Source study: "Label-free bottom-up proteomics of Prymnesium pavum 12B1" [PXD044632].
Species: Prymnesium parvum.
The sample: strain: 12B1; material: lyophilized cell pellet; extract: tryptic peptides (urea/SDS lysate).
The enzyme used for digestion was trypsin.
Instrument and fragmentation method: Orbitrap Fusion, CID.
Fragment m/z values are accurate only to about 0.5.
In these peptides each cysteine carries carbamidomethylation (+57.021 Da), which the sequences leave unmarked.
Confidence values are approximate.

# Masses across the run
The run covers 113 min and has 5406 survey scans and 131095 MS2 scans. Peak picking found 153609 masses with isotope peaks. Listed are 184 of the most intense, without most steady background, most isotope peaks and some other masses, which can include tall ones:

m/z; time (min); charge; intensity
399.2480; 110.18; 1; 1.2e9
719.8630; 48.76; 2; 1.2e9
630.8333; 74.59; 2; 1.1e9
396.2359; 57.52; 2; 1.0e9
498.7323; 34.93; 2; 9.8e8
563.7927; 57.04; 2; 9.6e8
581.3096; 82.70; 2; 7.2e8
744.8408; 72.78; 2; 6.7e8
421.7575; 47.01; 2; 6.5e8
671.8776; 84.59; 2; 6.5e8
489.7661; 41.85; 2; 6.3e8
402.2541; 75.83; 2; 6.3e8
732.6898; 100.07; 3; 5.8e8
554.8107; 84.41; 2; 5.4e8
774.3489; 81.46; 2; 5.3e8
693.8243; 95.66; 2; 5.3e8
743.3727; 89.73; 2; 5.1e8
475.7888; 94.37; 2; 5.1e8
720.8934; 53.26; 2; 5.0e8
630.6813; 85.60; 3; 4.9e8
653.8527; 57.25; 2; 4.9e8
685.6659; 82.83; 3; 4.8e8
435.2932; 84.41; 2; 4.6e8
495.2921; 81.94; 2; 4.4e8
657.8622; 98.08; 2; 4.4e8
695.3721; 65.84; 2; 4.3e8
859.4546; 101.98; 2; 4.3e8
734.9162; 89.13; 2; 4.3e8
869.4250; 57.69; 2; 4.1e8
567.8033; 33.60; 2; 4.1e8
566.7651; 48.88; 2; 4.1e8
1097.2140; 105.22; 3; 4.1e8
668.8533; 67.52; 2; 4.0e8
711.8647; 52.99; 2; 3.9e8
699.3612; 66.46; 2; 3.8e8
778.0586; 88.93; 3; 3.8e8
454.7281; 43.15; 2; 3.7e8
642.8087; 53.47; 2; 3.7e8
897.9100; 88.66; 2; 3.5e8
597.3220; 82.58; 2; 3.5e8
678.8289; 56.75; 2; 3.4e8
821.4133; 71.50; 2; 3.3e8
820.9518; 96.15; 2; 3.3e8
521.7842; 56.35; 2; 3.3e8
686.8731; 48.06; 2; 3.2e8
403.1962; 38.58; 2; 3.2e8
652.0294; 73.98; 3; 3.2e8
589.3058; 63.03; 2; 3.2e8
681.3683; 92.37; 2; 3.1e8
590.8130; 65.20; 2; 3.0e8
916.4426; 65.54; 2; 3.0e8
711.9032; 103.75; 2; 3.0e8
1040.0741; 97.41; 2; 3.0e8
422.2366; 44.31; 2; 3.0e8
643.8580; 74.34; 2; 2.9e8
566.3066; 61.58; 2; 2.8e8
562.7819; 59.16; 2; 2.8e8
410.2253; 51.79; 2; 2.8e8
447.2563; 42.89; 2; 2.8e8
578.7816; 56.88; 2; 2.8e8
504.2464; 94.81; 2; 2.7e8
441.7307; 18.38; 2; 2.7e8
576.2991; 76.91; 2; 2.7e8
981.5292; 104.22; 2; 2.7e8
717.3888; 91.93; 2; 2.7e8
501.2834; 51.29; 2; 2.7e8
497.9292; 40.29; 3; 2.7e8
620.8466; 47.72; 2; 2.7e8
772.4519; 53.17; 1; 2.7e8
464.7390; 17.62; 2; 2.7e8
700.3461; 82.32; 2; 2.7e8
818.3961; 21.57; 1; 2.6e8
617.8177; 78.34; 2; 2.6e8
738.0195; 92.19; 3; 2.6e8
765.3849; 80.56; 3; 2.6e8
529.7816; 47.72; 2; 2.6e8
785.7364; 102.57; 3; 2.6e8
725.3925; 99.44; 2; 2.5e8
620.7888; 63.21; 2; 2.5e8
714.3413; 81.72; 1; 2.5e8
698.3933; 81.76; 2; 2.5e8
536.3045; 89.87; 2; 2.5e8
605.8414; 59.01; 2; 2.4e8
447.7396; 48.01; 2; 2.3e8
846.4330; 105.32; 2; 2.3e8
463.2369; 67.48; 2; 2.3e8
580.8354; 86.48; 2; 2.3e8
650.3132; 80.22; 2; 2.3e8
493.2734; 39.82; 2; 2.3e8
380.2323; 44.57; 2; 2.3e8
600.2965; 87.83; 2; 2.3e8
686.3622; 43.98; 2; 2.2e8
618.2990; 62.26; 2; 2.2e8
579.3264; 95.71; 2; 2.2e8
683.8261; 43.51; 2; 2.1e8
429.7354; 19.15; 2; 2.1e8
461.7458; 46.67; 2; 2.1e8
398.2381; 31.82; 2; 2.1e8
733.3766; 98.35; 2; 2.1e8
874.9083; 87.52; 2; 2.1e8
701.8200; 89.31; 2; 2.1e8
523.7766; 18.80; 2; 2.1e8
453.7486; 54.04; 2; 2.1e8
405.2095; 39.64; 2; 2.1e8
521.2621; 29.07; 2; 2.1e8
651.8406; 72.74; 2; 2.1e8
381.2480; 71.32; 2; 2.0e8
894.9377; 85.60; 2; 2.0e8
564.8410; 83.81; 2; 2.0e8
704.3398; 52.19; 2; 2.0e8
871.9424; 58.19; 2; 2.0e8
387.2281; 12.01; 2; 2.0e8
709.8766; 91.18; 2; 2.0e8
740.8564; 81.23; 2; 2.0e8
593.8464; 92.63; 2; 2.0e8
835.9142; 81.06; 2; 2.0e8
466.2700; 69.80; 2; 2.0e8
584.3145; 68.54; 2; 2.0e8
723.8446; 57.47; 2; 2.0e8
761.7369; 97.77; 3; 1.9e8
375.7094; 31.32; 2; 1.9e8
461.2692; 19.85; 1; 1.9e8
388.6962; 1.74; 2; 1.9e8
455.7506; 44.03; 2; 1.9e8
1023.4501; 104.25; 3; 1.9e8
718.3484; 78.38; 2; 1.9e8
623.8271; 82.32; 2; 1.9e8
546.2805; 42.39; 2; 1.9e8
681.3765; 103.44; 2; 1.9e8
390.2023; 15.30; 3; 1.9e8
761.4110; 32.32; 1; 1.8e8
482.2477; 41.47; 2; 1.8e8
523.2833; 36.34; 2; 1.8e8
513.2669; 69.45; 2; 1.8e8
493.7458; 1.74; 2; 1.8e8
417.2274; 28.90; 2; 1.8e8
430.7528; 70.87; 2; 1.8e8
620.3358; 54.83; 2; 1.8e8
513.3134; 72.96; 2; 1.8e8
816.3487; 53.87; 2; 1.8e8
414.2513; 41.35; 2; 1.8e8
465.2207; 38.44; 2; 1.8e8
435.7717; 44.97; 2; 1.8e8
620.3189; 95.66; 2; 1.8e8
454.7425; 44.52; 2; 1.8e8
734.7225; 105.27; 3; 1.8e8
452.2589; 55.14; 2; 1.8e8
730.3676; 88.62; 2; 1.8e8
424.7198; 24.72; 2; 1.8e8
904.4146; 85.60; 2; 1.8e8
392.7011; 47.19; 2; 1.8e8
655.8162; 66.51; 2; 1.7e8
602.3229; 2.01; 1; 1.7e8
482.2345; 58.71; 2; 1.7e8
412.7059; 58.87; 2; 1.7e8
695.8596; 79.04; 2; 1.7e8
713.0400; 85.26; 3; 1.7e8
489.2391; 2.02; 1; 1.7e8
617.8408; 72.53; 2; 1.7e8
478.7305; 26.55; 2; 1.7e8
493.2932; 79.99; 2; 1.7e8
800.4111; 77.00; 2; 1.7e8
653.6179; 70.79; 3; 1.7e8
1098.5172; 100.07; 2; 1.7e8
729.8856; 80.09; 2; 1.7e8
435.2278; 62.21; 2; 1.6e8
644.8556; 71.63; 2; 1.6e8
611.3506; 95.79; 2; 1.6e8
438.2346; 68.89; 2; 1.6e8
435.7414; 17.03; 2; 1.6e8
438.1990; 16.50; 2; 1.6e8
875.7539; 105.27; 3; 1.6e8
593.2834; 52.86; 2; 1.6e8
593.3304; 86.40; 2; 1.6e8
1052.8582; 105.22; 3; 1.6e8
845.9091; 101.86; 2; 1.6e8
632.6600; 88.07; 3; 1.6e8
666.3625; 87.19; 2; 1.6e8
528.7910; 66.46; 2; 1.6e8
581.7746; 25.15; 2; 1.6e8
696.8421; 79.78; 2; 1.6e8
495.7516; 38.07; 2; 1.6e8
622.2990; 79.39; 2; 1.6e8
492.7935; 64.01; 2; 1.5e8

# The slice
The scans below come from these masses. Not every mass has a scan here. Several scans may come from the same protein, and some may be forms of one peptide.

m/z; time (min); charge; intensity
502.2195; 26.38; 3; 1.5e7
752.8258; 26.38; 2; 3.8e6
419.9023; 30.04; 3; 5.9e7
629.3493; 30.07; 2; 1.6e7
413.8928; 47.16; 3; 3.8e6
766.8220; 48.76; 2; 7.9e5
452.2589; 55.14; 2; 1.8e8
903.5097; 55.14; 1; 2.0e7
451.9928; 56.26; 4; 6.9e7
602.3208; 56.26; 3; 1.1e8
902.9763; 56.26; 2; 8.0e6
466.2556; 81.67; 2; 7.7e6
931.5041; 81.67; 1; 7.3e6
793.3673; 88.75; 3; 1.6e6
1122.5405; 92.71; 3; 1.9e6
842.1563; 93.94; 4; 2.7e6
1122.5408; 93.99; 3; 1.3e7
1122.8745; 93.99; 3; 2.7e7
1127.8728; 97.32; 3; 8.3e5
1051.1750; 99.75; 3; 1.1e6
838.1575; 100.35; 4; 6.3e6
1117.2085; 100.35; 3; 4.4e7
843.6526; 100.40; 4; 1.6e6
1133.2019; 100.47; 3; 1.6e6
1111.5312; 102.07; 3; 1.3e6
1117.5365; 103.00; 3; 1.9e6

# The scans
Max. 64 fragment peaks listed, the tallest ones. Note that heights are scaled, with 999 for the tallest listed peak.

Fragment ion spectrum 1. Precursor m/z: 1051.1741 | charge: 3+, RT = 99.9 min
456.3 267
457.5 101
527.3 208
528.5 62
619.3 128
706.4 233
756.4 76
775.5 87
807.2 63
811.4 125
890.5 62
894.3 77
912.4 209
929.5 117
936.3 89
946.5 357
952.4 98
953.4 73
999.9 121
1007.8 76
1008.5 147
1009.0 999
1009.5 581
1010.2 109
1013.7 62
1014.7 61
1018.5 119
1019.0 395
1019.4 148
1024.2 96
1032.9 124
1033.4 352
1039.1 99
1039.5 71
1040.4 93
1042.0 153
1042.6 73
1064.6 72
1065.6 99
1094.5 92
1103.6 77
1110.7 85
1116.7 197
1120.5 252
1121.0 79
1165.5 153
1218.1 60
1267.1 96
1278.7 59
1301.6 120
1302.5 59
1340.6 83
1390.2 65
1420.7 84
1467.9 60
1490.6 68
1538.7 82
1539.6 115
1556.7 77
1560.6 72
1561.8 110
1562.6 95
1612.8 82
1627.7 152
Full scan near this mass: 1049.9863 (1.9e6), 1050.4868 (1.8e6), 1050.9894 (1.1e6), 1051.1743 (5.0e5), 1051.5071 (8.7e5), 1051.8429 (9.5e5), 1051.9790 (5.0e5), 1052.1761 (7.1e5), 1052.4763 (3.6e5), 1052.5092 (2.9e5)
Peptide candidates:
1) GHPEFGWTPGVESTTGPLGQGIGNGVGMAAAAK [0.90]
Annotation:
| m/z | ion |
|---|---|
| 619.3 | y7 |
| 756.4 | y17^2 |
| 775.5 | y9 |
| 811.4 | b7 |
| 894.3 | b8-H2O |
| 912.4 | b8 |
| 929.5 | y21^2 or y11-NH3 |
| 946.5 | y11 |
| 1009.5 | b9 |
| 1018.5 | b20^2 |
| 1042.6 | y12-NH3 |
| 1094.5 | b22-H2O^2 |
| 1103.6 | b22^2 |
| 1116.7 | y13 |
| 1120.5 | y25^2 |
| 1165.5 | b11 |
| 1218.1 | b25^2 |
| 1267.1 | b26^2 |
| 1301.6 | y15 |
| 1302.5 | y15 iso1 |
| 1467.9 | b31^2 |

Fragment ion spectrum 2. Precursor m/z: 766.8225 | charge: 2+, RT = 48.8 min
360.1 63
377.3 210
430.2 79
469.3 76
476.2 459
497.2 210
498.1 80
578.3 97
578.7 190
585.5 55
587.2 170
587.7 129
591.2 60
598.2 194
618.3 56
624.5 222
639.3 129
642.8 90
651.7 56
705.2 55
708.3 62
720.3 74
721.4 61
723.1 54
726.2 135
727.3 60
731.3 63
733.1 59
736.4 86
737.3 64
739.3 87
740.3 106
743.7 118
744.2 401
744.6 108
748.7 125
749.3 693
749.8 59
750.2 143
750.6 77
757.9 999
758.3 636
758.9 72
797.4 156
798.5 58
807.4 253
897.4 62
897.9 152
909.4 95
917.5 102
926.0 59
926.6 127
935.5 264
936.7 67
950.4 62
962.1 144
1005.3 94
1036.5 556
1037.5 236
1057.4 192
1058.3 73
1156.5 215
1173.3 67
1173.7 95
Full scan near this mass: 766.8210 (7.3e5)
Peptide candidates:
1) [Formyl]-MAEHTQSEDVAMR [0.85]
Annotation:
| m/z | ion |
|---|---|
| 360.1 | b3 |
| 377.3 | y3 |
| 469.3 | a4 |
| 476.2 | y4 |
| 497.2 | b4 |
| 498.1 | b4 iso1 |
| 587.2 | y10^2 |
| 591.2 | y5 |
| 598.2 | b5 |
| 651.7 | y11^2 |
| 708.3 | b6-H2O |
| 720.3 | y6 |
| 726.2 | b6 |
| 727.3 | b6 iso1 |
| 757.9 | precursor-H2O^2 |
| 807.4 | y7 |
| 935.5 | y8 |
| 936.7 | y8 iso1 |
| 1036.5 | y9 |
| 1037.5 | y9 iso1 |
| 1057.4 | b9 |
| 1058.3 | b9 iso1 |
| 1156.5 | b10 |

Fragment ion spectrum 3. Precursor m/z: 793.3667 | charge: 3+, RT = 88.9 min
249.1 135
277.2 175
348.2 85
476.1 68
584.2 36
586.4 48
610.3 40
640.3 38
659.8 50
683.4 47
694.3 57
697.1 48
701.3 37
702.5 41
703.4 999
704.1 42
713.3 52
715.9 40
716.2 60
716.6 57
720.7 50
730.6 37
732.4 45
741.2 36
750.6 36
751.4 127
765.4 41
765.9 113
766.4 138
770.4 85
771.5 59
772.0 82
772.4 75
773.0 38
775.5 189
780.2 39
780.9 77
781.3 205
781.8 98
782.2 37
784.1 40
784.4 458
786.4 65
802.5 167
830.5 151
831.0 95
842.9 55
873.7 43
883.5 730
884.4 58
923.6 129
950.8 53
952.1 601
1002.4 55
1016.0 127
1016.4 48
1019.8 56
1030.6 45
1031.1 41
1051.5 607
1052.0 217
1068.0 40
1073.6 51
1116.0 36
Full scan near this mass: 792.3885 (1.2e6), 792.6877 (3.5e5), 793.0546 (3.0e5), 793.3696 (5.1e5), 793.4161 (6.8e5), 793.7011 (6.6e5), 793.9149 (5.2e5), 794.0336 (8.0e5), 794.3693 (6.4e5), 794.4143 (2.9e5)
Peptide candidates:
1) FEAQGWEVLTVDGHDM[Oxidation]EAVTK [0.99]
Annotation:
| m/z | ion |
|---|---|
| 249.1 | a2 |
| 277.2 | b2 |
| 348.2 | b3 |
| 476.1 | b4 |
| 694.3 | y6 |
| 765.9 | y14^2 |
| 830.5 | y15^2 or b7-H2O |
| 923.6 | y16^2 |
| 952.1 | y17^2 |
| 1016.0 | y18^2 |
| 1051.5 | y19^2 |

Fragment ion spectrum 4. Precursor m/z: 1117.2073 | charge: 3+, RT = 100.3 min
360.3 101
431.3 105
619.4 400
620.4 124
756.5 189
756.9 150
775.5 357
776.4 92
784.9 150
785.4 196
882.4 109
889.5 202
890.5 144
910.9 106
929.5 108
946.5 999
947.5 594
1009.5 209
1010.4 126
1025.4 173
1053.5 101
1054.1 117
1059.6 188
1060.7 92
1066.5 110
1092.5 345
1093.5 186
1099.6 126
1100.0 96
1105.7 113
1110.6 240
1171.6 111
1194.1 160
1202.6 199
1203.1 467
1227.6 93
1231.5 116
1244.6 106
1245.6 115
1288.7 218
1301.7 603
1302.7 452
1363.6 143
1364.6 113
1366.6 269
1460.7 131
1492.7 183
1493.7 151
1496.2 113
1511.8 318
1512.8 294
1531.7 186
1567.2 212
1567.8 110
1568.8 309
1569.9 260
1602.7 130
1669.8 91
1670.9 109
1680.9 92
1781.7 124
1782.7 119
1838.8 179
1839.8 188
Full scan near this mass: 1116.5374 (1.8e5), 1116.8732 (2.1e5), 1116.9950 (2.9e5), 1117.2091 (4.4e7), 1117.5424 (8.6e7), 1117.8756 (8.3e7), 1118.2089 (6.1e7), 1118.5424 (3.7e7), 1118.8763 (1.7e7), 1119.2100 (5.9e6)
Relative to scan 1, this peptide measures about 198.10 Da heavier. Shared peaks include that scan's y9, y11, y15 and y17^2. Shifted by that mass, divided by the ion's charge: that scan's b7 to 1009.5 (b9 here), b8 to 1110.6 (b10 here), b11 to 1363.6 (b13 here), b22^2 to 1202.6 (b24^2 here).
Peptide candidates:
1) TPGHPEFGWTPGVESTTGPLGQGIGNGVGMAAAAK [0.99]
Annotation:
| m/z | ion |
|---|---|
| 360.3 | y4 |
| 431.3 | y5 |
| 619.4 | y7 or b6 |
| 756.5 | y17^2 |
| 775.5 | y9 |
| 776.4 | y9 iso1 |
| 785.4 | y18^2 |
| 889.5 | y10 |
| 890.5 | y10 iso1 |
| 910.9 | b18-H2O^2 |
| 929.5 | y21^2 or y11-NH3 |
| 946.5 | y11 |
| 947.5 | y11 iso1 |
| 1009.5 | b9 |
| 1010.4 | b9 iso1 |
| 1025.4 | b20^2 |
| 1053.5 | b21^2 |
| 1059.6 | y12 |
| 1060.7 | y12 iso1 |
| 1092.5 | b10-H2O |
| 1093.5 | b10-H2O iso1 |
| 1099.6 | y13-NH3 |
| 1110.6 | b10 |
| 1202.6 | b24^2 |
| 1227.6 | y14-NH3 |
| 1231.5 | b25^2 |
| 1244.6 | y14 |
| 1301.7 | y15 |
| 1302.7 | y15 iso1 |
| 1363.6 | b13 |
| 1364.6 | b13 iso1 |
| 1366.6 | y29^2 or b28^2 |
| 1460.7 | b30^2 |
| 1492.7 | b14 |
| 1493.7 | b14 iso1 |
| 1496.2 | b31^2 |
| 1511.8 | y17 |
| 1512.8 | y17 iso1 |
| 1531.7 | b32^2 |
| 1567.2 | b33^2 or y33-H2O^2 |
| 1568.8 | y18 |
| 1569.9 | y18 iso1 |
| 1602.7 | b34^2 |
| 1669.8 | y19 |
| 1670.9 | y19 iso1 |
| 1680.9 | b16 |
| 1781.7 | b17 |
| 1782.7 | b17 iso1 |
| 1838.8 | b18 |
| 1839.8 | b18 iso1 |

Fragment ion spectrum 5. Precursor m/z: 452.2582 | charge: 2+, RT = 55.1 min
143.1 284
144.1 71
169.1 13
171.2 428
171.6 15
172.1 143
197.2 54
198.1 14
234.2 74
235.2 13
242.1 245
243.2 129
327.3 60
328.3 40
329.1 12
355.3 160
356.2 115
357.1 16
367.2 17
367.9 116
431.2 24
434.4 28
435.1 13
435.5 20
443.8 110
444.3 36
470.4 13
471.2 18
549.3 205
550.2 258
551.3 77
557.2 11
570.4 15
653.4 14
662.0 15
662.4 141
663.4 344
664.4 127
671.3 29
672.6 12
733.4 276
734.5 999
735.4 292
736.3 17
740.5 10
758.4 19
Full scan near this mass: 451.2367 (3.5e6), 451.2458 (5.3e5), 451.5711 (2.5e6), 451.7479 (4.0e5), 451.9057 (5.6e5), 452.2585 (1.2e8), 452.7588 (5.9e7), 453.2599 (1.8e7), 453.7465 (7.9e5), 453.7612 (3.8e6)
Peptide candidates:
1) GLAIDSISK [0.99]
Annotation:
| m/z | ion |
|---|---|
| 143.1 | a2 |
| 171.2 | b2 |
| 234.2 | y2 |
| 242.1 | b3 |
| 327.3 | a4 |
| 355.3 | b4 |
| 434.4 | y4 |
| 549.3 | y5 |
| 662.4 | y6 |
| 733.4 | y7 |

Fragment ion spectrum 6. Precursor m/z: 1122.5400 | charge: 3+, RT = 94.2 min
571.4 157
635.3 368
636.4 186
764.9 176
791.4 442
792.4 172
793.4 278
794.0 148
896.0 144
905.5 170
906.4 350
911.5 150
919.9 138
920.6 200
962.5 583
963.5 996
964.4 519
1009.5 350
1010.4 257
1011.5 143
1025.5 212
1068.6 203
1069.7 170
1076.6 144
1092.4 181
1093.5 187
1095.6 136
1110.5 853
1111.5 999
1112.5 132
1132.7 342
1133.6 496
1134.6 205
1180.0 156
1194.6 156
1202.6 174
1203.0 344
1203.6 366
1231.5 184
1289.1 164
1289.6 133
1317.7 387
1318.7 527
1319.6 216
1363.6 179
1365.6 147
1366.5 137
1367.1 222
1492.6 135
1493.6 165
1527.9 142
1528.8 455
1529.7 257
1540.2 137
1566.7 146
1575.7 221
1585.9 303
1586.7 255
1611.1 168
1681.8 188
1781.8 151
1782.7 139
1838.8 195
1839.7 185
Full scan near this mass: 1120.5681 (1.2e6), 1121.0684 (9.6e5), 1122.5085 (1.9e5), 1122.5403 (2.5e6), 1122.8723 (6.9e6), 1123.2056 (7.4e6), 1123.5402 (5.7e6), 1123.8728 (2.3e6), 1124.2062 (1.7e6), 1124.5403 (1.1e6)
Against scan 4, this peptide measures about 16.00 Da heavier. The peaks in common include that scan's b9, b10, b13, b14, b17, b18, b24^2 and b25^2. Moved by the same mass: that scan's y9 to 791.4, y10 to 905.5, y11 to 962.5, y15 to 1317.7, y17 to 1527.9.
Peptide candidates:
1) TPGHPEFGWTPGVESTTGPLGQGIGNGVGM[Oxidation]AAAAK [0.90]
Annotation:
| m/z | ion |
|---|---|
| 635.3 | y7 |
| 636.4 | y7 iso1 |
| 764.9 | y17^2 |
| 791.4 | y9 |
| 792.4 | y9 iso1 |
| 905.5 | y10 |
| 919.9 | b18^2 |
| 962.5 | y11 |
| 1009.5 | b9 |
| 1010.4 | b9 iso1 |
| 1110.5 | b10 |
| 1132.7 | y13 |
| 1203.0 | b24^2 |
| 1231.5 | b25^2 |
| 1317.7 | y15 |
| 1363.6 | b13 |
| 1492.6 | b14 |
| 1527.9 | y17 |
| 1781.8 | b17 |
| 1782.7 | b17 iso1 |
| 1838.8 | b18 |
| 1839.7 | b18 iso1 |

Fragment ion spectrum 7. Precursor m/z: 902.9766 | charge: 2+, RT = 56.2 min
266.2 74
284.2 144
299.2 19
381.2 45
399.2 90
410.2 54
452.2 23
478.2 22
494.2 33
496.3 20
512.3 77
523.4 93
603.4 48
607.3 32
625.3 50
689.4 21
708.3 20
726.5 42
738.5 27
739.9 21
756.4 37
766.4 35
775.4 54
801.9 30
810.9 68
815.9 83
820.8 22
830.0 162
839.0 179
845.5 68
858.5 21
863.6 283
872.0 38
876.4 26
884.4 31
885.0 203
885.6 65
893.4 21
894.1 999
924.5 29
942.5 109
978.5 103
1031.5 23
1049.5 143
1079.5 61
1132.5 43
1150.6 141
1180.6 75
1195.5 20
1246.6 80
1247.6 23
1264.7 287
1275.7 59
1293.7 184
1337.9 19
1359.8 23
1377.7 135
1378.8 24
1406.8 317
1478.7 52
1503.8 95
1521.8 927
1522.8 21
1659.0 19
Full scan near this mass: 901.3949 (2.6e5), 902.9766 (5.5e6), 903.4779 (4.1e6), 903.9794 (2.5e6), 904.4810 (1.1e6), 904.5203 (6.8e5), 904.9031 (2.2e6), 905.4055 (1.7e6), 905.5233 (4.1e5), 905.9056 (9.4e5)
Peptide candidates:
1) LAAATLNTADHTIIDHK [0.99]
Annotation:
| m/z | ion |
|---|---|
| 266.2 | y2-H2O |
| 284.2 | y2 |
| 299.2 | a4 |
| 381.2 | y3-H2O |
| 399.2 | y3 |
| 410.2 | b5-H2O |
| 494.2 | y4-H2O |
| 512.3 | y4 |
| 523.4 | b6-H2O |
| 607.3 | y5-H2O |
| 625.3 | y5 |
| 689.4 | y12^2 |
| 726.5 | y6 |
| 738.5 | b8-H2O |
| 739.9 | y13^2 |
| 756.4 | b8 |
| 766.4 | y14-H2O^2 |
| 775.4 | y14^2 |
| 810.9 | y15^2 |
| 830.0 | b16^2 |
| 845.5 | y7-H2O |
| 863.6 | y7 |
| 894.1 | precursor-H2O^2 |
| 924.5 | b10-H2O |
| 942.5 | b10 |
| 978.5 | y8 |
| 1031.5 | y9-H2O |
| 1049.5 | y9 |
| 1079.5 | b11 |
| 1132.5 | y10-H2O |
| 1150.6 | y10 |
| 1180.6 | b12 |
| 1246.6 | y11-H2O |
| 1264.7 | y11 |
| 1275.7 | b13-H2O |
| 1293.7 | b13 |
| 1359.8 | y12-H2O |
| 1377.7 | y12 |
| 1406.8 | b14 |
| 1478.7 | y13 |
| 1503.8 | b15-H2O |
| 1521.8 | b15 |
| 1522.8 | b15 iso1 |
| 1659.0 | b16 |

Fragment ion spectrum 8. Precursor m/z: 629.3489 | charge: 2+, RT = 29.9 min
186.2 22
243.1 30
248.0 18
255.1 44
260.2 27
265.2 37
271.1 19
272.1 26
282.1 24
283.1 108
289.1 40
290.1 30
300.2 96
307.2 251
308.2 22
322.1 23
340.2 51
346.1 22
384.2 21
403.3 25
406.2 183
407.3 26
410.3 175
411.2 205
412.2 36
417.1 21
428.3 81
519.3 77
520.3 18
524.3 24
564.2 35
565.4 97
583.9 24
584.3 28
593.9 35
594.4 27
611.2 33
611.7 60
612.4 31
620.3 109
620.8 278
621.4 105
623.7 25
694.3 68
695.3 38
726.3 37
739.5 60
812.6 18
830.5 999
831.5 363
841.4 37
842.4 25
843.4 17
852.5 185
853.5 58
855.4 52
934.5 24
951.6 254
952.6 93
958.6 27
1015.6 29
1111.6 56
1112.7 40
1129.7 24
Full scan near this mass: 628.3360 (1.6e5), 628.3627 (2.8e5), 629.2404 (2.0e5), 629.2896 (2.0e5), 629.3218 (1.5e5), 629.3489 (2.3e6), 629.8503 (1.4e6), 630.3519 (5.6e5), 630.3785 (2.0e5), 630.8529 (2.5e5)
Peptide candidates:
1) AGNGKPTLIVCK [0.99]
Annotation:
| m/z | ion |
|---|---|
| 243.1 | b3 |
| 272.1 | a4 |
| 282.1 | b4-H2O |
| 283.1 | b4-NH3 |
| 289.1 | y2-H2O |
| 300.2 | b4 |
| 307.2 | y2 |
| 406.2 | y3 |
| 407.3 | y3 iso1 |
| 410.3 | b5-H2O |
| 411.2 | b5-NH3 |
| 412.2 | b5-NH3 iso1 |
| 428.3 | b5 |
| 519.3 | y4 |
| 520.3 | y4 iso1 |
| 565.4 | y10^2 |
| 593.9 | y11^2 |
| 620.3 | precursor-H2O^2 |
| 739.5 | b8 |
| 812.6 | y7-H2O |
| 830.5 | y7 |
| 831.5 | y7 iso1 |
| 852.5 | b9 |
| 853.5 | b9 iso1 |
| 934.5 | b10-NH3 |
| 951.6 | b10 |
| 952.6 | b10 iso1 |
| 958.6 | y8 |
| 1015.6 | y9 |
| 1129.7 | y10 |

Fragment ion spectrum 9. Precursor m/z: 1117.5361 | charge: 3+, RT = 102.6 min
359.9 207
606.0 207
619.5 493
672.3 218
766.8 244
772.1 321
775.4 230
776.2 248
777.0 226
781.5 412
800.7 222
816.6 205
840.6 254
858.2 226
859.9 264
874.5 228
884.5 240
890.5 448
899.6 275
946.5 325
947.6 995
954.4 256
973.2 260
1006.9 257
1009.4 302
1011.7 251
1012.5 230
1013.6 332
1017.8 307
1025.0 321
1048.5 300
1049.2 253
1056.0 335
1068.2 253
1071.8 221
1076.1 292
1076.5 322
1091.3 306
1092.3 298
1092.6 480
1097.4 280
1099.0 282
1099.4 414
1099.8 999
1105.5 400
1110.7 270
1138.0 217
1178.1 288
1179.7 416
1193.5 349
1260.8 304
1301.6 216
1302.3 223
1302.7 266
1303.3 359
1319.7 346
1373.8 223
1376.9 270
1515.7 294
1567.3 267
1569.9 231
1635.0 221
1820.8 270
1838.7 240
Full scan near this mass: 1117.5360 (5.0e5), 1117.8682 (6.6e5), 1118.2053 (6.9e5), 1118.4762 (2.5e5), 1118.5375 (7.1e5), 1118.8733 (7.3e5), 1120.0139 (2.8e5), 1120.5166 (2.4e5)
Against scan 4, this peptide measures about 0.99 Da heavier. Recurring here: that scan's b9, b10, b20^2 and y9.
Peptide candidates:
1) TPGHPEFGWTPGVESTTGPLGQGIGN[Deamidated]GVGMAAAAK [0.85]
Annotation:
| m/z | ion |
|---|---|
| 359.9 | y8^2 |
| 619.5 | y7 |
| 775.4 | y9 |
| 890.5 | y10 |
| 947.6 | y11 |
| 1009.4 | b9 |
| 1025.0 | b20^2 |
| 1092.6 | b10-H2O |
| 1099.8 | y13-H2O |
| 1110.7 | b10 |
| 1302.7 | y15 |
| 1567.3 | b33^2 |
| 1569.9 | y18 |

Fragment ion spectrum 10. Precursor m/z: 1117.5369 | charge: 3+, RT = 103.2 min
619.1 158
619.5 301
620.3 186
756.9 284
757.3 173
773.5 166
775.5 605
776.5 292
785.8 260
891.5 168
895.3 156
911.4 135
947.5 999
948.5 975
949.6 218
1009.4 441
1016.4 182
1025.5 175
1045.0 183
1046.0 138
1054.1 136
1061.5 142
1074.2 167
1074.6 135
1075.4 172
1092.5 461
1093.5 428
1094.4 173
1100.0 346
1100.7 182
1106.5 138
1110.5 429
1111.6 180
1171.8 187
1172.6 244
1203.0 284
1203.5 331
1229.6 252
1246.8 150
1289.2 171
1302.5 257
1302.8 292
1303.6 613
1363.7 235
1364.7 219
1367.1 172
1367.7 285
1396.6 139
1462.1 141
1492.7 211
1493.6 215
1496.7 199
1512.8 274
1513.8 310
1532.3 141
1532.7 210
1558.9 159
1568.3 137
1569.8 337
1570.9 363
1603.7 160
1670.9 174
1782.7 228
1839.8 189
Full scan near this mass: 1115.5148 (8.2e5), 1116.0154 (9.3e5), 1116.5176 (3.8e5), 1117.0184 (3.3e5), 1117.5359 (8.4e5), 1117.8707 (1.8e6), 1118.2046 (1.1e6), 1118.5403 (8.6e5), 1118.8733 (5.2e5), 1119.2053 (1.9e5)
Same precursor as scan 9. Shared peaks include scan 9's b9, b10, y7, y9, y11, y15 and y18.
Peptide candidates:
1) TPGHPEFGWTPGVESTTGPLGQGIGN[Deamidated]GVGMAAAAK [0.75]
Annotation:
| m/z | ion |
|---|---|
| 619.5 | y7 |
| 756.9 | y17^2 |
| 775.5 | y9 |
| 776.5 | y9 iso1 |
| 785.8 | y18^2 |
| 891.5 | b17^2 |
| 947.5 | y11 |
| 1009.4 | b9 |
| 1092.5 | b10-H2O |
| 1100.7 | y13-NH3 |
| 1110.5 | b10 |
| 1111.6 | b10 iso1 |
| 1171.8 | y26^2 |
| 1203.0 | b24^2 |
| 1302.8 | y15 |
| 1363.7 | b13 |
| 1364.7 | b13 iso1 |
| 1367.1 | y29^2 or b28^2 |
| 1492.7 | b14 |
| 1493.6 | b14 iso1 |
| 1512.8 | y17 |
| 1513.8 | y17 iso1 |
| 1569.8 | y18 |
| 1570.9 | y18 iso1 |
| 1670.9 | y19 |

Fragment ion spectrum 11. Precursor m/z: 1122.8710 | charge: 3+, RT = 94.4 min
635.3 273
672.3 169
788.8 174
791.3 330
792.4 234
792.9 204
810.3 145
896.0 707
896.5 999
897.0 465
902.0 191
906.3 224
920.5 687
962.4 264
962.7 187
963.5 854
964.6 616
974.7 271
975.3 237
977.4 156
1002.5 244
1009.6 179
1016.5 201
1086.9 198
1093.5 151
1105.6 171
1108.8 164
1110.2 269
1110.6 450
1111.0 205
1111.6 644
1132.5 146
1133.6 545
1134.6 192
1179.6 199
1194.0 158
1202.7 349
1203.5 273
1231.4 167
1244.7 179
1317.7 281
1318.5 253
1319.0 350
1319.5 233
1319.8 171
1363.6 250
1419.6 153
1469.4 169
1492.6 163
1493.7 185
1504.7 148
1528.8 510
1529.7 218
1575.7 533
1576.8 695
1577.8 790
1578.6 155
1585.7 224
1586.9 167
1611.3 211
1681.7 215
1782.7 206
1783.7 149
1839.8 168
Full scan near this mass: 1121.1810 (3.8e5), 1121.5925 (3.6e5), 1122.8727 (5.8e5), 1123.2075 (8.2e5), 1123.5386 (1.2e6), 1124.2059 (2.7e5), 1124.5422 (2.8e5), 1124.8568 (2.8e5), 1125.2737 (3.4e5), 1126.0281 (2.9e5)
Relative to scan 6, the neutral mass is about 0.99 Da heavier. Recurring here: scan 6's b9, b10, b13, b14, b24^2, b25^2, y7 and y9.
Peptide candidates:
1) TPGHPEFGWTPGVESTTGPLGQGIGN[Deamidated]GVGM[Oxidation]AAAAK [0.80]
Annotation:
| m/z | ion |
|---|---|
| 635.3 | y7 |
| 791.3 | y9 |
| 906.3 | y10 |
| 963.5 | y11 |
| 964.6 | y11 iso1 |
| 1002.5 | y22^2 |
| 1009.6 | b9 |
| 1110.6 | b10 |
| 1133.6 | y13 |
| 1134.6 | y13 iso1 |
| 1179.6 | y26^2 or a11 |
| 1202.7 | b24^2 |
| 1231.4 | b25^2 |
| 1363.6 | b13 |
| 1492.6 | b14 |
| 1493.7 | b14 iso1 |
| 1528.8 | y17 |
| 1529.7 | y17 iso1 |
| 1575.7 | b33^2 |
| 1585.7 | y18 |
| 1586.9 | y18 iso1 |

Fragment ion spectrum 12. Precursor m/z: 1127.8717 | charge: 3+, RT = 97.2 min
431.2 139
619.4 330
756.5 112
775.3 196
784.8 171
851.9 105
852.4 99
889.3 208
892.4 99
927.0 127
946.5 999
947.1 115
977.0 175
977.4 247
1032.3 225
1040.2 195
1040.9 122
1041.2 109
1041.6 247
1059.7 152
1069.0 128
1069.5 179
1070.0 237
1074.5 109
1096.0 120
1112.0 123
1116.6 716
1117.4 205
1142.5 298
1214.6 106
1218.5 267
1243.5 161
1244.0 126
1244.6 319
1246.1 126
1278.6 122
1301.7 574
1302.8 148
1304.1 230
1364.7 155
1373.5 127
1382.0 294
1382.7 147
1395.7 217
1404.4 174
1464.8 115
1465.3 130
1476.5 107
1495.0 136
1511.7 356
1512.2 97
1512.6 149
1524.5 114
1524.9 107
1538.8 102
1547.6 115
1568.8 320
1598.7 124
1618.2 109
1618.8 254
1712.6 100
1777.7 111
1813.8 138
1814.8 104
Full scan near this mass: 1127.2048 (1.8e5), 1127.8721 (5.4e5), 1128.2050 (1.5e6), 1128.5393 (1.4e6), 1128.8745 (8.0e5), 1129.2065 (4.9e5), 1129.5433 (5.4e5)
Compared with scan 4, this peptide measures about 31.99 Da heavier. The peaks in common include that scan's y9, y10, y11, y12, y14, y15, y17^2 and y18. Shifted by that mass, divided by the ion's charge: that scan's b10 to 1142.5, b13 to 1395.7, b16 to 1712.6, b17 to 1813.8, b21^2 to 1069.5.
Peptide candidates:
1) TPGHPEFGW[Dioxidation]TPGVESTTGPLGQGIGNGVGMAAAAK [0.70]
Annotation:
| m/z | ion |
|---|---|
| 431.2 | y5 |
| 619.4 | y7 |
| 756.5 | y17^2 |
| 775.3 | y9 |
| 784.8 | y18^2 |
| 889.3 | y10 |
| 927.0 | b18-H2O^2 |
| 946.5 | y11 |
| 1040.9 | b20^2 |
| 1059.7 | y12 |
| 1069.5 | b21^2 |
| 1116.6 | y13 |
| 1117.4 | y13 iso1 |
| 1142.5 | b10 |
| 1218.5 | b24^2 |
| 1244.6 | y14 |
| 1278.6 | b12-H2O |
| 1301.7 | y15 |
| 1302.8 | y15 iso1 |
| 1304.1 | b26^2 |
| 1382.0 | b28^2 or y29^2 |
| 1395.7 | b13 |
| 1476.5 | b30^2 |
| 1512.2 | b31^2 |
| 1547.6 | b32^2 |
| 1568.8 | y18 |
| 1618.2 | b34^2 |
| 1712.6 | b16 |
| 1813.8 | b17 |
| 1814.8 | b17 iso1 |

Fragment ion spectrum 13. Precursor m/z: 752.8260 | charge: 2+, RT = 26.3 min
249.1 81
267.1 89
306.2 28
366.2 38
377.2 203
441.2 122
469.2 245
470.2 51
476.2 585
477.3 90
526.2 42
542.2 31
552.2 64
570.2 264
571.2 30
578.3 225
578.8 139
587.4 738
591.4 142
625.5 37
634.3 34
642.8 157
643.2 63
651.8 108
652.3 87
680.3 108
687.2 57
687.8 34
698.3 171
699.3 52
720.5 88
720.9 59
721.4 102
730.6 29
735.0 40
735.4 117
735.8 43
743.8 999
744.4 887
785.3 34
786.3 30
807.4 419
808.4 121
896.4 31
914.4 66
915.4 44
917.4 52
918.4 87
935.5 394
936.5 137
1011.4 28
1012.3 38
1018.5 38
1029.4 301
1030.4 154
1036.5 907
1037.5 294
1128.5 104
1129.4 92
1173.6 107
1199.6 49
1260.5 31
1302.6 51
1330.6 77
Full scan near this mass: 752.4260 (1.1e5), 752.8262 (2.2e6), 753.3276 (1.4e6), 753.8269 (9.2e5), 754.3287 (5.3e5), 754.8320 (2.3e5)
Relative to scan 2, this peptide measures about 27.99 Da lighter. Recurring here: that scan's y4, y5, y6, y7, y8, y9, y10^2 and y11^2. Moved by the same mass: that scan's b4 to 469.2, b5 to 570.2, b6 to 698.3, b9 to 1029.4, b10 to 1128.5.
Peptide candidates:
1) MAEHTQSEDVAMR [0.99]
Annotation:
| m/z | ion |
|---|---|
| 306.2 | y2 |
| 377.2 | y3 |
| 441.2 | a4 |
| 469.2 | b4 |
| 470.2 | b4 iso1 |
| 476.2 | y4 |
| 477.3 | y4 iso1 |
| 542.2 | a5 |
| 552.2 | b5-H2O |
| 570.2 | b5 |
| 571.2 | b5 iso1 |
| 578.3 | y10-H2O^2 |
| 587.4 | y10^2 |
| 591.4 | y5 |
| 642.8 | y11-H2O^2 |
| 651.8 | y11^2 |
| 680.3 | b6-H2O |
| 687.2 | y12^2 |
| 698.3 | b6 |
| 699.3 | b6 iso1 |
| 720.5 | y6 |
| 743.8 | precursor-H2O^2 |
| 785.3 | b7 |
| 807.4 | y7 |
| 808.4 | y7 iso1 |
| 896.4 | b8-H2O |
| 914.4 | b8 |
| 915.4 | b8 iso1 |
| 917.4 | y8-H2O |
| 918.4 | y8-NH3 |
| 935.5 | y8 |
| 936.5 | y8 iso1 |
| 1011.4 | b9-H2O |
| 1018.5 | y9-H2O |
| 1029.4 | b9 |
| 1030.4 | b9 iso1 |
| 1036.5 | y9 |
| 1037.5 | y9 iso1 |
| 1128.5 | b10 |
| 1129.4 | b10 iso1 |
| 1173.6 | y10 |
| 1199.6 | b11 |
| 1330.6 | b12 |

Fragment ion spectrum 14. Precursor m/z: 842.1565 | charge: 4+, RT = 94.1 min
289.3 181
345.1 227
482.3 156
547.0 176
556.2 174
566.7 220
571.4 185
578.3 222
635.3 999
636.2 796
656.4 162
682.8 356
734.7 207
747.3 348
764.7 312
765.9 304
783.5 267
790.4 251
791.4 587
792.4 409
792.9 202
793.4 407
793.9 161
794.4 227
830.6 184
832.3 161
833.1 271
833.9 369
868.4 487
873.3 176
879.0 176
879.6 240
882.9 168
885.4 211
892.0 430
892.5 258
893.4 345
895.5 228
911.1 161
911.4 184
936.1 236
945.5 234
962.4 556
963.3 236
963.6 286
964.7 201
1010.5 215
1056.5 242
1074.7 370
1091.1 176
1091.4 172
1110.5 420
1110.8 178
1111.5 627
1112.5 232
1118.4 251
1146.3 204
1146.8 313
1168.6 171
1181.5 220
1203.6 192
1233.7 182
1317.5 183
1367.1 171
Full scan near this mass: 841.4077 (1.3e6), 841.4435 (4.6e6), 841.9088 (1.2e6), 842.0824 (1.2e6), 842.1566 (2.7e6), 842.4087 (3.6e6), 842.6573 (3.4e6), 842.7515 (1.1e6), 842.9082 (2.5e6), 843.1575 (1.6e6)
The same neutral mass as scan 6, at another charge and at about the same time. The peaks in common include scan 6's b10, y7, y9, y11, y15 and y17^2.
Peptide candidates:
1) TPGHPEFGWTPGVESTTGPLGQGIGNGVGM[Oxidation]AAAAK [0.99]
Annotation:
| m/z | ion |
|---|---|
| 556.2 | b10^2 |
| 578.3 | y6 |
| 635.3 | y7 |
| 682.8 | b13^2 |
| 747.3 | b14^2 |
| 764.7 | y17^2 |
| 790.4 | b15^2 |
| 791.4 | y9 |
| 792.9 | y18^2 |
| 911.1 | b18-H2O^2 |
| 962.4 | y11 |
| 963.3 | y11 iso1 |
| 1056.5 | y33^3 |
| 1110.5 | b10 |
| 1146.3 | b23^2 |
| 1317.5 | y15 |

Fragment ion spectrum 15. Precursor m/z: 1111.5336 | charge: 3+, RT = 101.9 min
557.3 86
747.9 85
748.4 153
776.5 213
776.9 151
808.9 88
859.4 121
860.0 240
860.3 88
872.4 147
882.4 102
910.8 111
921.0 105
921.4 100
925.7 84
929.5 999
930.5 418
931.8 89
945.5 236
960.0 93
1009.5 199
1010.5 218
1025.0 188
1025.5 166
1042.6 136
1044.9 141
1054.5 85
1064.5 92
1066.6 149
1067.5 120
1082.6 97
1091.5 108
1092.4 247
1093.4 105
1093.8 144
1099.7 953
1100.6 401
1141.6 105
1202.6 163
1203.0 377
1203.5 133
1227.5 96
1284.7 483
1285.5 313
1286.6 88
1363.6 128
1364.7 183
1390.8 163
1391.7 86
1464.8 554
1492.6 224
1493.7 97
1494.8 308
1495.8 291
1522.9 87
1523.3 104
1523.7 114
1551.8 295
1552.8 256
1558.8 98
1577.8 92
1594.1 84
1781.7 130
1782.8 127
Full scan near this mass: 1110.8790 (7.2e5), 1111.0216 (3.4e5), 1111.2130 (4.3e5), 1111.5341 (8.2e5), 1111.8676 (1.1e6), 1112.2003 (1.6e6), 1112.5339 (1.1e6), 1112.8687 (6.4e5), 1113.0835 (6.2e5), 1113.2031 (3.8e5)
Peptide candidates:
1) TPGHPEFGWTPGVESTTGPLGQGIGN[Ammonia-loss]GVGMAAAAK [0.30]
Annotation:
| m/z | ion |
|---|---|
| 747.9 | y17^2 |
| 776.5 | y18^2 |
| 872.4 | y10 |
| 921.0 | y21^2 |
| 929.5 | y11 |
| 930.5 | y11 iso1 |
| 1009.5 | b9 |
| 1025.0 | b20^2 |
| 1042.6 | y12 |
| 1082.6 | y13-NH3 or a10 |
| 1092.4 | b10-H2O |
| 1093.4 | b10-H2O iso1 |
| 1099.7 | y13 |
| 1100.6 | y13 iso1 |
| 1203.0 | b24^2 |
| 1227.5 | y14 |
| 1284.7 | y15 |
| 1285.5 | y15 iso1 |
| 1363.6 | b13 |
| 1492.6 | b14 |
| 1493.7 | b14 iso1 |
| 1494.8 | y17 |
| 1495.8 | y17 iso1 |
| 1522.9 | b32^2 |
| 1551.8 | y18 |
| 1552.8 | y18 iso1 |
| 1781.7 | b17 |
| 1782.8 | b17 iso1 |

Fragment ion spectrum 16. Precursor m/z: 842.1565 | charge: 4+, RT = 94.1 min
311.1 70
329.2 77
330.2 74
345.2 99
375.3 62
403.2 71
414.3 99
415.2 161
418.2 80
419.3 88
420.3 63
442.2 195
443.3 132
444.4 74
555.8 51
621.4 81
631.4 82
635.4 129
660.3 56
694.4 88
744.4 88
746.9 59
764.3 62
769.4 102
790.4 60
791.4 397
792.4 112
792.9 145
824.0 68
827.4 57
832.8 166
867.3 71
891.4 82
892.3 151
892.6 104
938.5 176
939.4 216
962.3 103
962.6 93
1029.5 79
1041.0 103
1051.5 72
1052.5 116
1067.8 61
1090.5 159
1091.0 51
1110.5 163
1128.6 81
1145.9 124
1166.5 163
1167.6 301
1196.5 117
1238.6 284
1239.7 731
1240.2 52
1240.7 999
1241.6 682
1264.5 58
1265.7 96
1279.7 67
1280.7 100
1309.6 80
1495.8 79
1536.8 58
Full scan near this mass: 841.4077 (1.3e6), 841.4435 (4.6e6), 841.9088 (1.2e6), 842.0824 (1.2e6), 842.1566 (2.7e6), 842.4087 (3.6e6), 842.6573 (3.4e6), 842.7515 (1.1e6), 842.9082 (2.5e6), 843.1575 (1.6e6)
The same precursor as scan 14 and at about the same time. The peaks in common include that scan's b14^2, b15^2, b23^2, y7, y9, y11, y17^2 and y18^2.
Peptide candidates:
1) TPGHPEFGWTPGVESTTGPLGQGIGNGVGM[Oxidation]AAAAK [0.90]
Annotation:
| m/z | ion |
|---|---|
| 375.3 | b4-H2O |
| 414.3 | y5-NH3 |
| 555.8 | b10^2 |
| 635.4 | y7 |
| 746.9 | b14^2 |
| 764.3 | y17^2 |
| 790.4 | b15^2 |
| 791.4 | y9 |
| 792.4 | y9 iso1 |
| 792.9 | y18^2 |
| 891.4 | b17^2 |
| 962.3 | y11 |
| 1051.5 | y23^2 |
| 1110.5 | b10 |
| 1128.6 | y25^2 |
| 1145.9 | b23^2 |
| 1264.5 | b12 |

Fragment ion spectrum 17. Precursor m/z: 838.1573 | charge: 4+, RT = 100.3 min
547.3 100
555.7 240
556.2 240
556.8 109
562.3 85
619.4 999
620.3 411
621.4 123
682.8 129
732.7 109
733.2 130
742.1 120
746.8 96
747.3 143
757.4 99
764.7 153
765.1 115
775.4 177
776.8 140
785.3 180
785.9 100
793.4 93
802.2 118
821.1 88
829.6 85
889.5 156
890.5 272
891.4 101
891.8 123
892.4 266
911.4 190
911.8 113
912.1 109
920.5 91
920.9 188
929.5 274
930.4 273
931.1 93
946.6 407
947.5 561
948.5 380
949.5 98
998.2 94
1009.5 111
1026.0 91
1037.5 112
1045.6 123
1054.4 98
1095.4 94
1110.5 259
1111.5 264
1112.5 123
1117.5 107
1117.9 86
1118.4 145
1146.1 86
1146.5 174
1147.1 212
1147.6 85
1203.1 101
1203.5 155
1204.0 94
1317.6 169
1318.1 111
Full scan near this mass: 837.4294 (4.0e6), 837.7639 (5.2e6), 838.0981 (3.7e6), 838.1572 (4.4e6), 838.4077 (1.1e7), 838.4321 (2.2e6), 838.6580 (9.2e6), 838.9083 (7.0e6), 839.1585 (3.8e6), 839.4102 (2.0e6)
Same neutral mass as scan 4, at another charge and at about the same time. Recurring here: scan 4's b9, b10, y9, y10 and y11.
Peptide candidates:
1) TPGHPEFGWTPGVESTTGPLGQGIGNGVGMAAAAK [0.90]
Annotation:
| m/z | ion |
|---|---|
| 562.3 | y6 |
| 619.4 | y7 or b6 |
| 757.4 | y9-H2O |
| 775.4 | y9 |
| 889.5 | y10 |
| 929.5 | y21^2 or y11-NH3 |
| 946.6 | y11 |
| 1009.5 | b9 |
| 1110.5 | b10 |
| 1117.5 | b22^2 |
| 1146.1 | b23^2 |
| 1203.1 | b24^2 |

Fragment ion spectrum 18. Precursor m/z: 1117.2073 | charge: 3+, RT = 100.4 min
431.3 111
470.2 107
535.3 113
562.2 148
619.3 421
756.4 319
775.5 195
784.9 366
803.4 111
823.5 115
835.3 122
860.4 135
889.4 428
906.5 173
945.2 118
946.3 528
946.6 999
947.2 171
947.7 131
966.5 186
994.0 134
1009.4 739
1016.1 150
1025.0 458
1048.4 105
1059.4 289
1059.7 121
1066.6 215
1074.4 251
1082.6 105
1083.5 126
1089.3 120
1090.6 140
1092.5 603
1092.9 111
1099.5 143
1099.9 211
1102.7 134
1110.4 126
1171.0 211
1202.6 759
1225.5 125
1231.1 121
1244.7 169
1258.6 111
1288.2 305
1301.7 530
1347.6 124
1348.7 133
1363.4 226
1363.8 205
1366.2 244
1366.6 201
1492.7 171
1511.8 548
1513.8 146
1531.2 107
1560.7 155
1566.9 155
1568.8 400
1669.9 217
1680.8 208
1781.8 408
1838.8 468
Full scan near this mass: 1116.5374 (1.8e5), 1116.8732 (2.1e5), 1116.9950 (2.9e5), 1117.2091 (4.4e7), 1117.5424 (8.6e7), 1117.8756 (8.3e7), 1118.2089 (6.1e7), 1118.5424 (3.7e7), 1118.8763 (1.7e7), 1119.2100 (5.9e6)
The same precursor as scan 4 and at about the same time. The peaks in common include scan 4's y10, y11, y14, y15, y17, y17^2, y18 and y19.
Peptide candidates:
1) TPGHPEFGWTPGVESTTGPLGQGIGNGVGMAAAAK [0.99]
Annotation:
| m/z | ion |
|---|---|
| 431.3 | y5 |
| 562.2 | y6 |
| 619.3 | b6 or y7 |
| 756.4 | y17^2 |
| 775.5 | y9 |
| 784.9 | y18^2 |
| 823.5 | b8 |
| 835.3 | y19^2 |
| 889.4 | y10 |
| 946.6 | y11 |
| 994.0 | y22^2 |
| 1009.4 | b9 |
| 1016.1 | b20-H2O^2 |
| 1025.0 | b20^2 |
| 1083.5 | y34^3 |
| 1092.5 | b10-H2O |
| 1099.5 | y13-NH3 |
| 1110.4 | b10 |
| 1171.0 | y26^2 |
| 1202.6 | b24^2 |
| 1231.1 | b25^2 |
| 1244.7 | y14 |
| 1288.2 | b26^2 |
| 1301.7 | y15 |
| 1366.2 | y29^2 or b28^2 |
| 1492.7 | b14 |
| 1511.8 | y17 |
| 1531.2 | b32^2 |
| 1566.9 | b33^2 |
| 1568.8 | y18 |
| 1669.9 | y19 |
| 1680.8 | b16 |
| 1781.8 | b17 |
| 1838.8 | b18 |

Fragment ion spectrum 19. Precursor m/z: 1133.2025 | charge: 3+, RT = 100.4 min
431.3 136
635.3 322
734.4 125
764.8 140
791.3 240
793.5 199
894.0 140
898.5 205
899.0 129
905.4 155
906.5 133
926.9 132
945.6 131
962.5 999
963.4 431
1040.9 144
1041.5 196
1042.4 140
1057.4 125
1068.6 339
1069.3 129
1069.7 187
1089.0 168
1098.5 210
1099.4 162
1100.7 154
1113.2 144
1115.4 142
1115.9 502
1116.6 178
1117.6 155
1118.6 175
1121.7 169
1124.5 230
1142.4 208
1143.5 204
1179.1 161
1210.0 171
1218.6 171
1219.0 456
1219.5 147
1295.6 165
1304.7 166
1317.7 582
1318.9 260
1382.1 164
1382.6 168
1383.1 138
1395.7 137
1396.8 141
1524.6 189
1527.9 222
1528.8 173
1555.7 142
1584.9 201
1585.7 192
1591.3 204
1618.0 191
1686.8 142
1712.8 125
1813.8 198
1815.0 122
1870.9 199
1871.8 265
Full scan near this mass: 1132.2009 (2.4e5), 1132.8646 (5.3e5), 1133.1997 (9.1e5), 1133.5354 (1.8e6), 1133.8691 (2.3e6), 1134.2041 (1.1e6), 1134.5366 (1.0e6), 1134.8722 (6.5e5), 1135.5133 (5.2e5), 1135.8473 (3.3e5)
Peptide candidates:
1) TPGHPEFGW[Dioxidation]TPGVESTTGPLGQGIGNGVGM[Oxidation]AAAAK [0.35]
Annotation:
| m/z | ion |
|---|---|
| 431.3 | y5 |
| 635.3 | y7 |
| 734.4 | y8 |
| 764.8 | y17^2 |
| 791.3 | y9 |
| 894.0 | y20^2 |
| 898.5 | b17-H2O^2 |
| 905.4 | y10 |
| 926.9 | b18-H2O^2 |
| 962.5 | y11 |
| 963.4 | y11 iso1 |
| 1040.9 | b20^2 |
| 1041.5 | b9 |
| 1042.4 | b9 iso1 |
| 1124.5 | b22-H2O^2 or b10-H2O |
| 1142.4 | b10 |
| 1179.1 | y26^2 |
| 1219.0 | b24^2 |
| 1317.7 | y15 |
| 1382.6 | b28^2 |
| 1395.7 | b13 |
| 1396.8 | b13 iso1 |
| 1524.6 | b14 |
| 1527.9 | y17 |
| 1528.8 | y17 iso1 |
| 1584.9 | y18 |
| 1585.7 | y18 iso1 |
| 1712.8 | b16 |
| 1813.8 | b17 |
| 1870.9 | b18 |
| 1871.8 | b18 iso1 |

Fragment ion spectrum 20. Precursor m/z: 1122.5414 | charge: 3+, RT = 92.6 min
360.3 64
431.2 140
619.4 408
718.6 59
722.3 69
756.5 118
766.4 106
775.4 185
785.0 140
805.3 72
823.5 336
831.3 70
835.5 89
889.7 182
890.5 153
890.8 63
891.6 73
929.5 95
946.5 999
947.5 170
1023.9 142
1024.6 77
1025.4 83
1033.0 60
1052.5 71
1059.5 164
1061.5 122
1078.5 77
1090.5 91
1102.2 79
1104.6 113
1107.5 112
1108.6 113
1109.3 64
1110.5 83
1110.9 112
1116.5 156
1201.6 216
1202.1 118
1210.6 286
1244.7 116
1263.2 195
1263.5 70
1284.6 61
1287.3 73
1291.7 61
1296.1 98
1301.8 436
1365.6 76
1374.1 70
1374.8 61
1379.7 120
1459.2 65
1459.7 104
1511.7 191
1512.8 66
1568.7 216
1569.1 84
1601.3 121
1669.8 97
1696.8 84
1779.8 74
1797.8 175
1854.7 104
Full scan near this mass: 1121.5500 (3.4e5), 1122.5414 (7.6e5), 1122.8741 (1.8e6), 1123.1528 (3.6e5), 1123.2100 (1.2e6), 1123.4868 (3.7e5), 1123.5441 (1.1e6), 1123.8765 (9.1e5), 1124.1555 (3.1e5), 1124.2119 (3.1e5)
Peptide candidates:
1) TPGHPEFGWTP[Oxidation]GVESTTGPLGQGIGNGVGMAAAAK [0.30]
2) TPGHPEFGW[Oxidation]TPGVESTTGPLGQGIGNGVGMAAAAK [0.30]
3) TP[Oxidation]GHPEFGWTPGVESTTGPLGQGIGNGVGMAAAAK [0.10]
The doubt is over which residue is modified.
Annotation, taking the likeliest candidate:
| m/z | ion |
|---|---|
| 360.3 | y4 |
| 431.2 | y5 |
| 619.4 | y7 |
| 718.6 | y8 |
| 756.5 | y17^2 |
| 766.4 | b7 |
| 775.4 | y9 |
| 785.0 | y18^2 |
| 805.3 | b8-H2O |
| 823.5 | b8 |
| 835.5 | y19^2 |
| 889.7 | y10 |
| 929.5 | y21^2 or y11-NH3 |
| 946.5 | y11 |
| 947.5 | y11 iso1 |
| 1033.0 | b20^2 |
| 1052.5 | b21-H2O^2 |
| 1059.5 | y12 |
| 1061.5 | b21^2 |
| 1110.5 | b10 |
| 1116.5 | y13 |
| 1201.6 | b24-H2O^2 |
| 1210.6 | b24^2 |
| 1244.7 | y14 |
| 1263.2 | y27-H2O^2 |
| 1284.6 | y15-NH3 |
| 1287.3 | b26-H2O^2 |
| 1291.7 | y28-H2O^2 |
| 1296.1 | b26^2 |
| 1301.8 | y15 |
| 1379.7 | b13 |
| 1459.2 | b30-H2O^2 |
| 1511.7 | y17 |
| 1512.8 | y17 iso1 |
| 1568.7 | y18 |
| 1601.3 | b34-H2O^2 |
| 1669.8 | y19 |
| 1696.8 | b16 |
| 1779.8 | b17-H2O |
| 1797.8 | b17 |
| 1854.7 | b18 |

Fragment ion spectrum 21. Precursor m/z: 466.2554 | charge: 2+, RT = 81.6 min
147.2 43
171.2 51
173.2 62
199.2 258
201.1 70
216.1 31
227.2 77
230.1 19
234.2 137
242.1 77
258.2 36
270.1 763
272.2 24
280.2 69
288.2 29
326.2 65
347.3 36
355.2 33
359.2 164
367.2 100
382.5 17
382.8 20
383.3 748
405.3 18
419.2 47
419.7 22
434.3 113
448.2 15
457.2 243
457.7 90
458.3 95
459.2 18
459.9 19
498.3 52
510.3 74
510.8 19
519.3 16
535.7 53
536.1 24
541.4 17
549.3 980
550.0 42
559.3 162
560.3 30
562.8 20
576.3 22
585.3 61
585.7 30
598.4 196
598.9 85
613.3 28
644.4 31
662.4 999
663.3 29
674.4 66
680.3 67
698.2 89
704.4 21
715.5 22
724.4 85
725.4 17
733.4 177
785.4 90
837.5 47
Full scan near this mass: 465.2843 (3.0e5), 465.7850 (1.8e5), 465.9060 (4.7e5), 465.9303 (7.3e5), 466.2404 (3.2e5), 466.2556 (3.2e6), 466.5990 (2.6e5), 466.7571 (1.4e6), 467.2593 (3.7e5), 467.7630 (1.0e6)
Relative to scan 5, the neutral mass is about 27.99 Da heavier. Shared peaks include scan 5's y2, y4, y5, y6 and y7. Moved by the same mass: that scan's b2 to 199.2, b3 to 270.1, b4 to 383.3.
Peptide candidates:
1) [Formyl]-GLAIDSISK [0.90]
Annotation:
| m/z | ion |
|---|---|
| 147.2 | y1 |
| 171.2 | a2 |
| 199.2 | b2 |
| 216.1 | y2-H2O |
| 234.2 | y2 |
| 242.1 | a3 |
| 270.1 | b3 |
| 347.3 | y3 |
| 367.2 | y7^2 |
| 383.3 | b4 |
| 434.3 | y4 |
| 457.2 | precursor-H2O^2 |
| 498.3 | b5 |
| 549.3 | y5 |
| 585.3 | b6 |
| 644.4 | y6-H2O |
| 662.4 | y6 |
| 663.3 | y6 iso1 |
| 680.3 | b7-H2O |
| 715.5 | y7-H2O |
| 733.4 | y7 |
| 785.4 | b8 |

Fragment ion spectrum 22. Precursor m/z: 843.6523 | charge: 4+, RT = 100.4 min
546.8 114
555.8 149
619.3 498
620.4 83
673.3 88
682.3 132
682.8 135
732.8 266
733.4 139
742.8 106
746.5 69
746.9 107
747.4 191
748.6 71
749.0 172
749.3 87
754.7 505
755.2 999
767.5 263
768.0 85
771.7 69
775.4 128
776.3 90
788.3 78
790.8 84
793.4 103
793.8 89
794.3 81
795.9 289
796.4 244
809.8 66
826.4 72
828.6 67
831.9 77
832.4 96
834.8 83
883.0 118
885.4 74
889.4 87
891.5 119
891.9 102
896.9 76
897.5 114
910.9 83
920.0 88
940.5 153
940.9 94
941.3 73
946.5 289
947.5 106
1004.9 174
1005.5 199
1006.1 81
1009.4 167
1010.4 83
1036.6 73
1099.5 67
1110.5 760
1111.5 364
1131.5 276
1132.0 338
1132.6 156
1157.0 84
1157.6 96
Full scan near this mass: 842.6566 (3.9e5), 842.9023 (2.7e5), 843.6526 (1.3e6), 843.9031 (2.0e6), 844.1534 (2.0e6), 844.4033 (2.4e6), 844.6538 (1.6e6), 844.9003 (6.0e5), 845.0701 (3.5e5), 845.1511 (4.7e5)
Peptide candidates: no peptide assigned

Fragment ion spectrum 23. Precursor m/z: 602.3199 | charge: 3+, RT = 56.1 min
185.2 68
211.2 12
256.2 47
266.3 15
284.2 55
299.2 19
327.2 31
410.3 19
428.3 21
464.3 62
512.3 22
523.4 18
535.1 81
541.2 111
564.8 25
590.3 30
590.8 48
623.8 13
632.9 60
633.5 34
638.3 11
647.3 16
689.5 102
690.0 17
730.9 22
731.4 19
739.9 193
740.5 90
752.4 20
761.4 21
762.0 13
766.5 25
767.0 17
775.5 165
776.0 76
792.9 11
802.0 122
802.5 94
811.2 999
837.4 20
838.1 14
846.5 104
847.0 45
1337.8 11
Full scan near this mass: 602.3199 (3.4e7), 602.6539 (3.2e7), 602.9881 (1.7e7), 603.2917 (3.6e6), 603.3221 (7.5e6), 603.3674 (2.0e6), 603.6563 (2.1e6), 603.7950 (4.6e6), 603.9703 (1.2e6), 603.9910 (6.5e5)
Same neutral mass as scan 7, at another charge and at about the same time. Recurring here: that scan's y2, y4, y12^2, y13^2, y14^2 and y15^2.
Peptide candidates:
1) LAAATLNTADHTIIDHK [0.99]
Annotation:
| m/z | ion |
|---|---|
| 185.2 | b2 |
| 256.2 | b3 |
| 284.2 | y2 |
| 327.2 | b4 |
| 428.3 | b5 |
| 512.3 | y4 |
| 535.1 | y15-H2O^3 |
| 541.2 | y15^3 |
| 564.8 | y16^3 |
| 590.8 | b12^2 |
| 632.9 | y11^2 |
| 689.5 | y12^2 |
| 730.9 | y13-H2O^2 |
| 739.9 | y13^2 |
| 752.4 | b15-H2O^2 |
| 761.4 | b15^2 |
| 766.5 | y14-H2O^2 |
| 775.5 | y14^2 |
| 802.0 | y15-H2O^2 |
| 811.2 | y15^2 |
| 846.5 | y16^2 or y7-NH3 |

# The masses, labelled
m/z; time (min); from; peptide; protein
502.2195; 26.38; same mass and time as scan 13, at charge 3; MAEHTQSEDVAMR; Transketolase (A0AB34K965)
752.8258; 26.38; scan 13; MAEHTQSEDVAMR; Transketolase (A0AB34K965)
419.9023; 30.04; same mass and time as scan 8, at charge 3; AGNGKPTLIVCK; Transketolase (A0AB34K965)
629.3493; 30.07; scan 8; AGNGKPTLIVCK; Transketolase (A0AB34K965)
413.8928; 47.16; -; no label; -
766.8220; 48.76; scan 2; [Formyl]-MAEHTQSEDVAMR; Transketolase (A0AB34K965)
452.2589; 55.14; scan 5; GLAIDSISK; Transketolase (A0AB34K965)
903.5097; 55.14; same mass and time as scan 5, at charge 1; GLAIDSISK; Transketolase (A0AB34K965)
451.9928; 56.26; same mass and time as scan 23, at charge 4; LAAATLNTADHTIIDHK; Transketolase (A0AB34K965)
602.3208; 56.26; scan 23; LAAATLNTADHTIIDHK; Transketolase (A0AB34K965)
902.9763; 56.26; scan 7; LAAATLNTADHTIIDHK; Transketolase (A0AB34K965)
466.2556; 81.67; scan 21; [Formyl]-GLAIDSISK; Transketolase (A0AB34K965)
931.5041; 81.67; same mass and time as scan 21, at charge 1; [Formyl]-GLAIDSISK; Transketolase (A0AB34K965)
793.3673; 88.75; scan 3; FEAQGWEVLTVDGHDM[Oxidation]EAVTK; Transketolase (A0AB34K965)
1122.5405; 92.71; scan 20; TPGHPEFGWTP[Oxidation]GVESTTGPLGQGIGNGVGMAAAAK (only a guess); Transketolase (A0AB34K965), if the peptide is right
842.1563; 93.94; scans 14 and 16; TPGHPEFGWTPGVESTTGPLGQGIGNGVGM[Oxidation]AAAAK; Transketolase (A0AB34K965)
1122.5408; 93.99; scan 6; TPGHPEFGWTPGVESTTGPLGQGIGNGVGM[Oxidation]AAAAK; Transketolase (A0AB34K965)
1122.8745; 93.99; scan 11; TPGHPEFGWTPGVESTTGPLGQGIGN[Deamidated]GVGM[Oxidation]AAAAK (uncertain); Transketolase (A0AB34K965), if the peptide is right
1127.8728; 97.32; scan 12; TPGHPEFGW[Dioxidation]TPGVESTTGPLGQGIGNGVGMAAAAK (uncertain); Transketolase (A0AB34K965), if the peptide is right
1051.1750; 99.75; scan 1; GHPEFGWTPGVESTTGPLGQGIGNGVGMAAAAK; Transketolase (A0AB34K965)
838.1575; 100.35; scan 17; TPGHPEFGWTPGVESTTGPLGQGIGNGVGMAAAAK; Transketolase (A0AB34K965)
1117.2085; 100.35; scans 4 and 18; TPGHPEFGWTPGVESTTGPLGQGIGNGVGMAAAAK; Transketolase (A0AB34K965)
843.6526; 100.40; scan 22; no label; -
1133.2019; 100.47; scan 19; TPGHPEFGW[Dioxidation]TPGVESTTGPLGQGIGNGVGM[Oxidation]AAAAK (only a guess); Transketolase (A0AB34K965), if the peptide is right
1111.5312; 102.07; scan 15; TPGHPEFGWTPGVESTTGPLGQGIGN[Ammonia-loss]GVGMAAAAK (only a guess); Transketolase (A0AB34K965), if the peptide is right
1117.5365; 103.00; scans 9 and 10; TPGHPEFGWTPGVESTTGPLGQGIGN[Deamidated]GVGMAAAAK; Transketolase (A0AB34K965)

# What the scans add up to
- Scans 1, 2, 3, 4, 5, 6, 7, 8, 9, 13, 14, 16, 17, 18, 21 and 23: 7 peptides of Transketolase (AB1Y20_001619, A0AB34K965). These scans cover residues 59-67, 143-194, 238-271 and 278-289 of its 697 residues. Scans 10, 11, 12, 15, 19 and 20 may belong here too.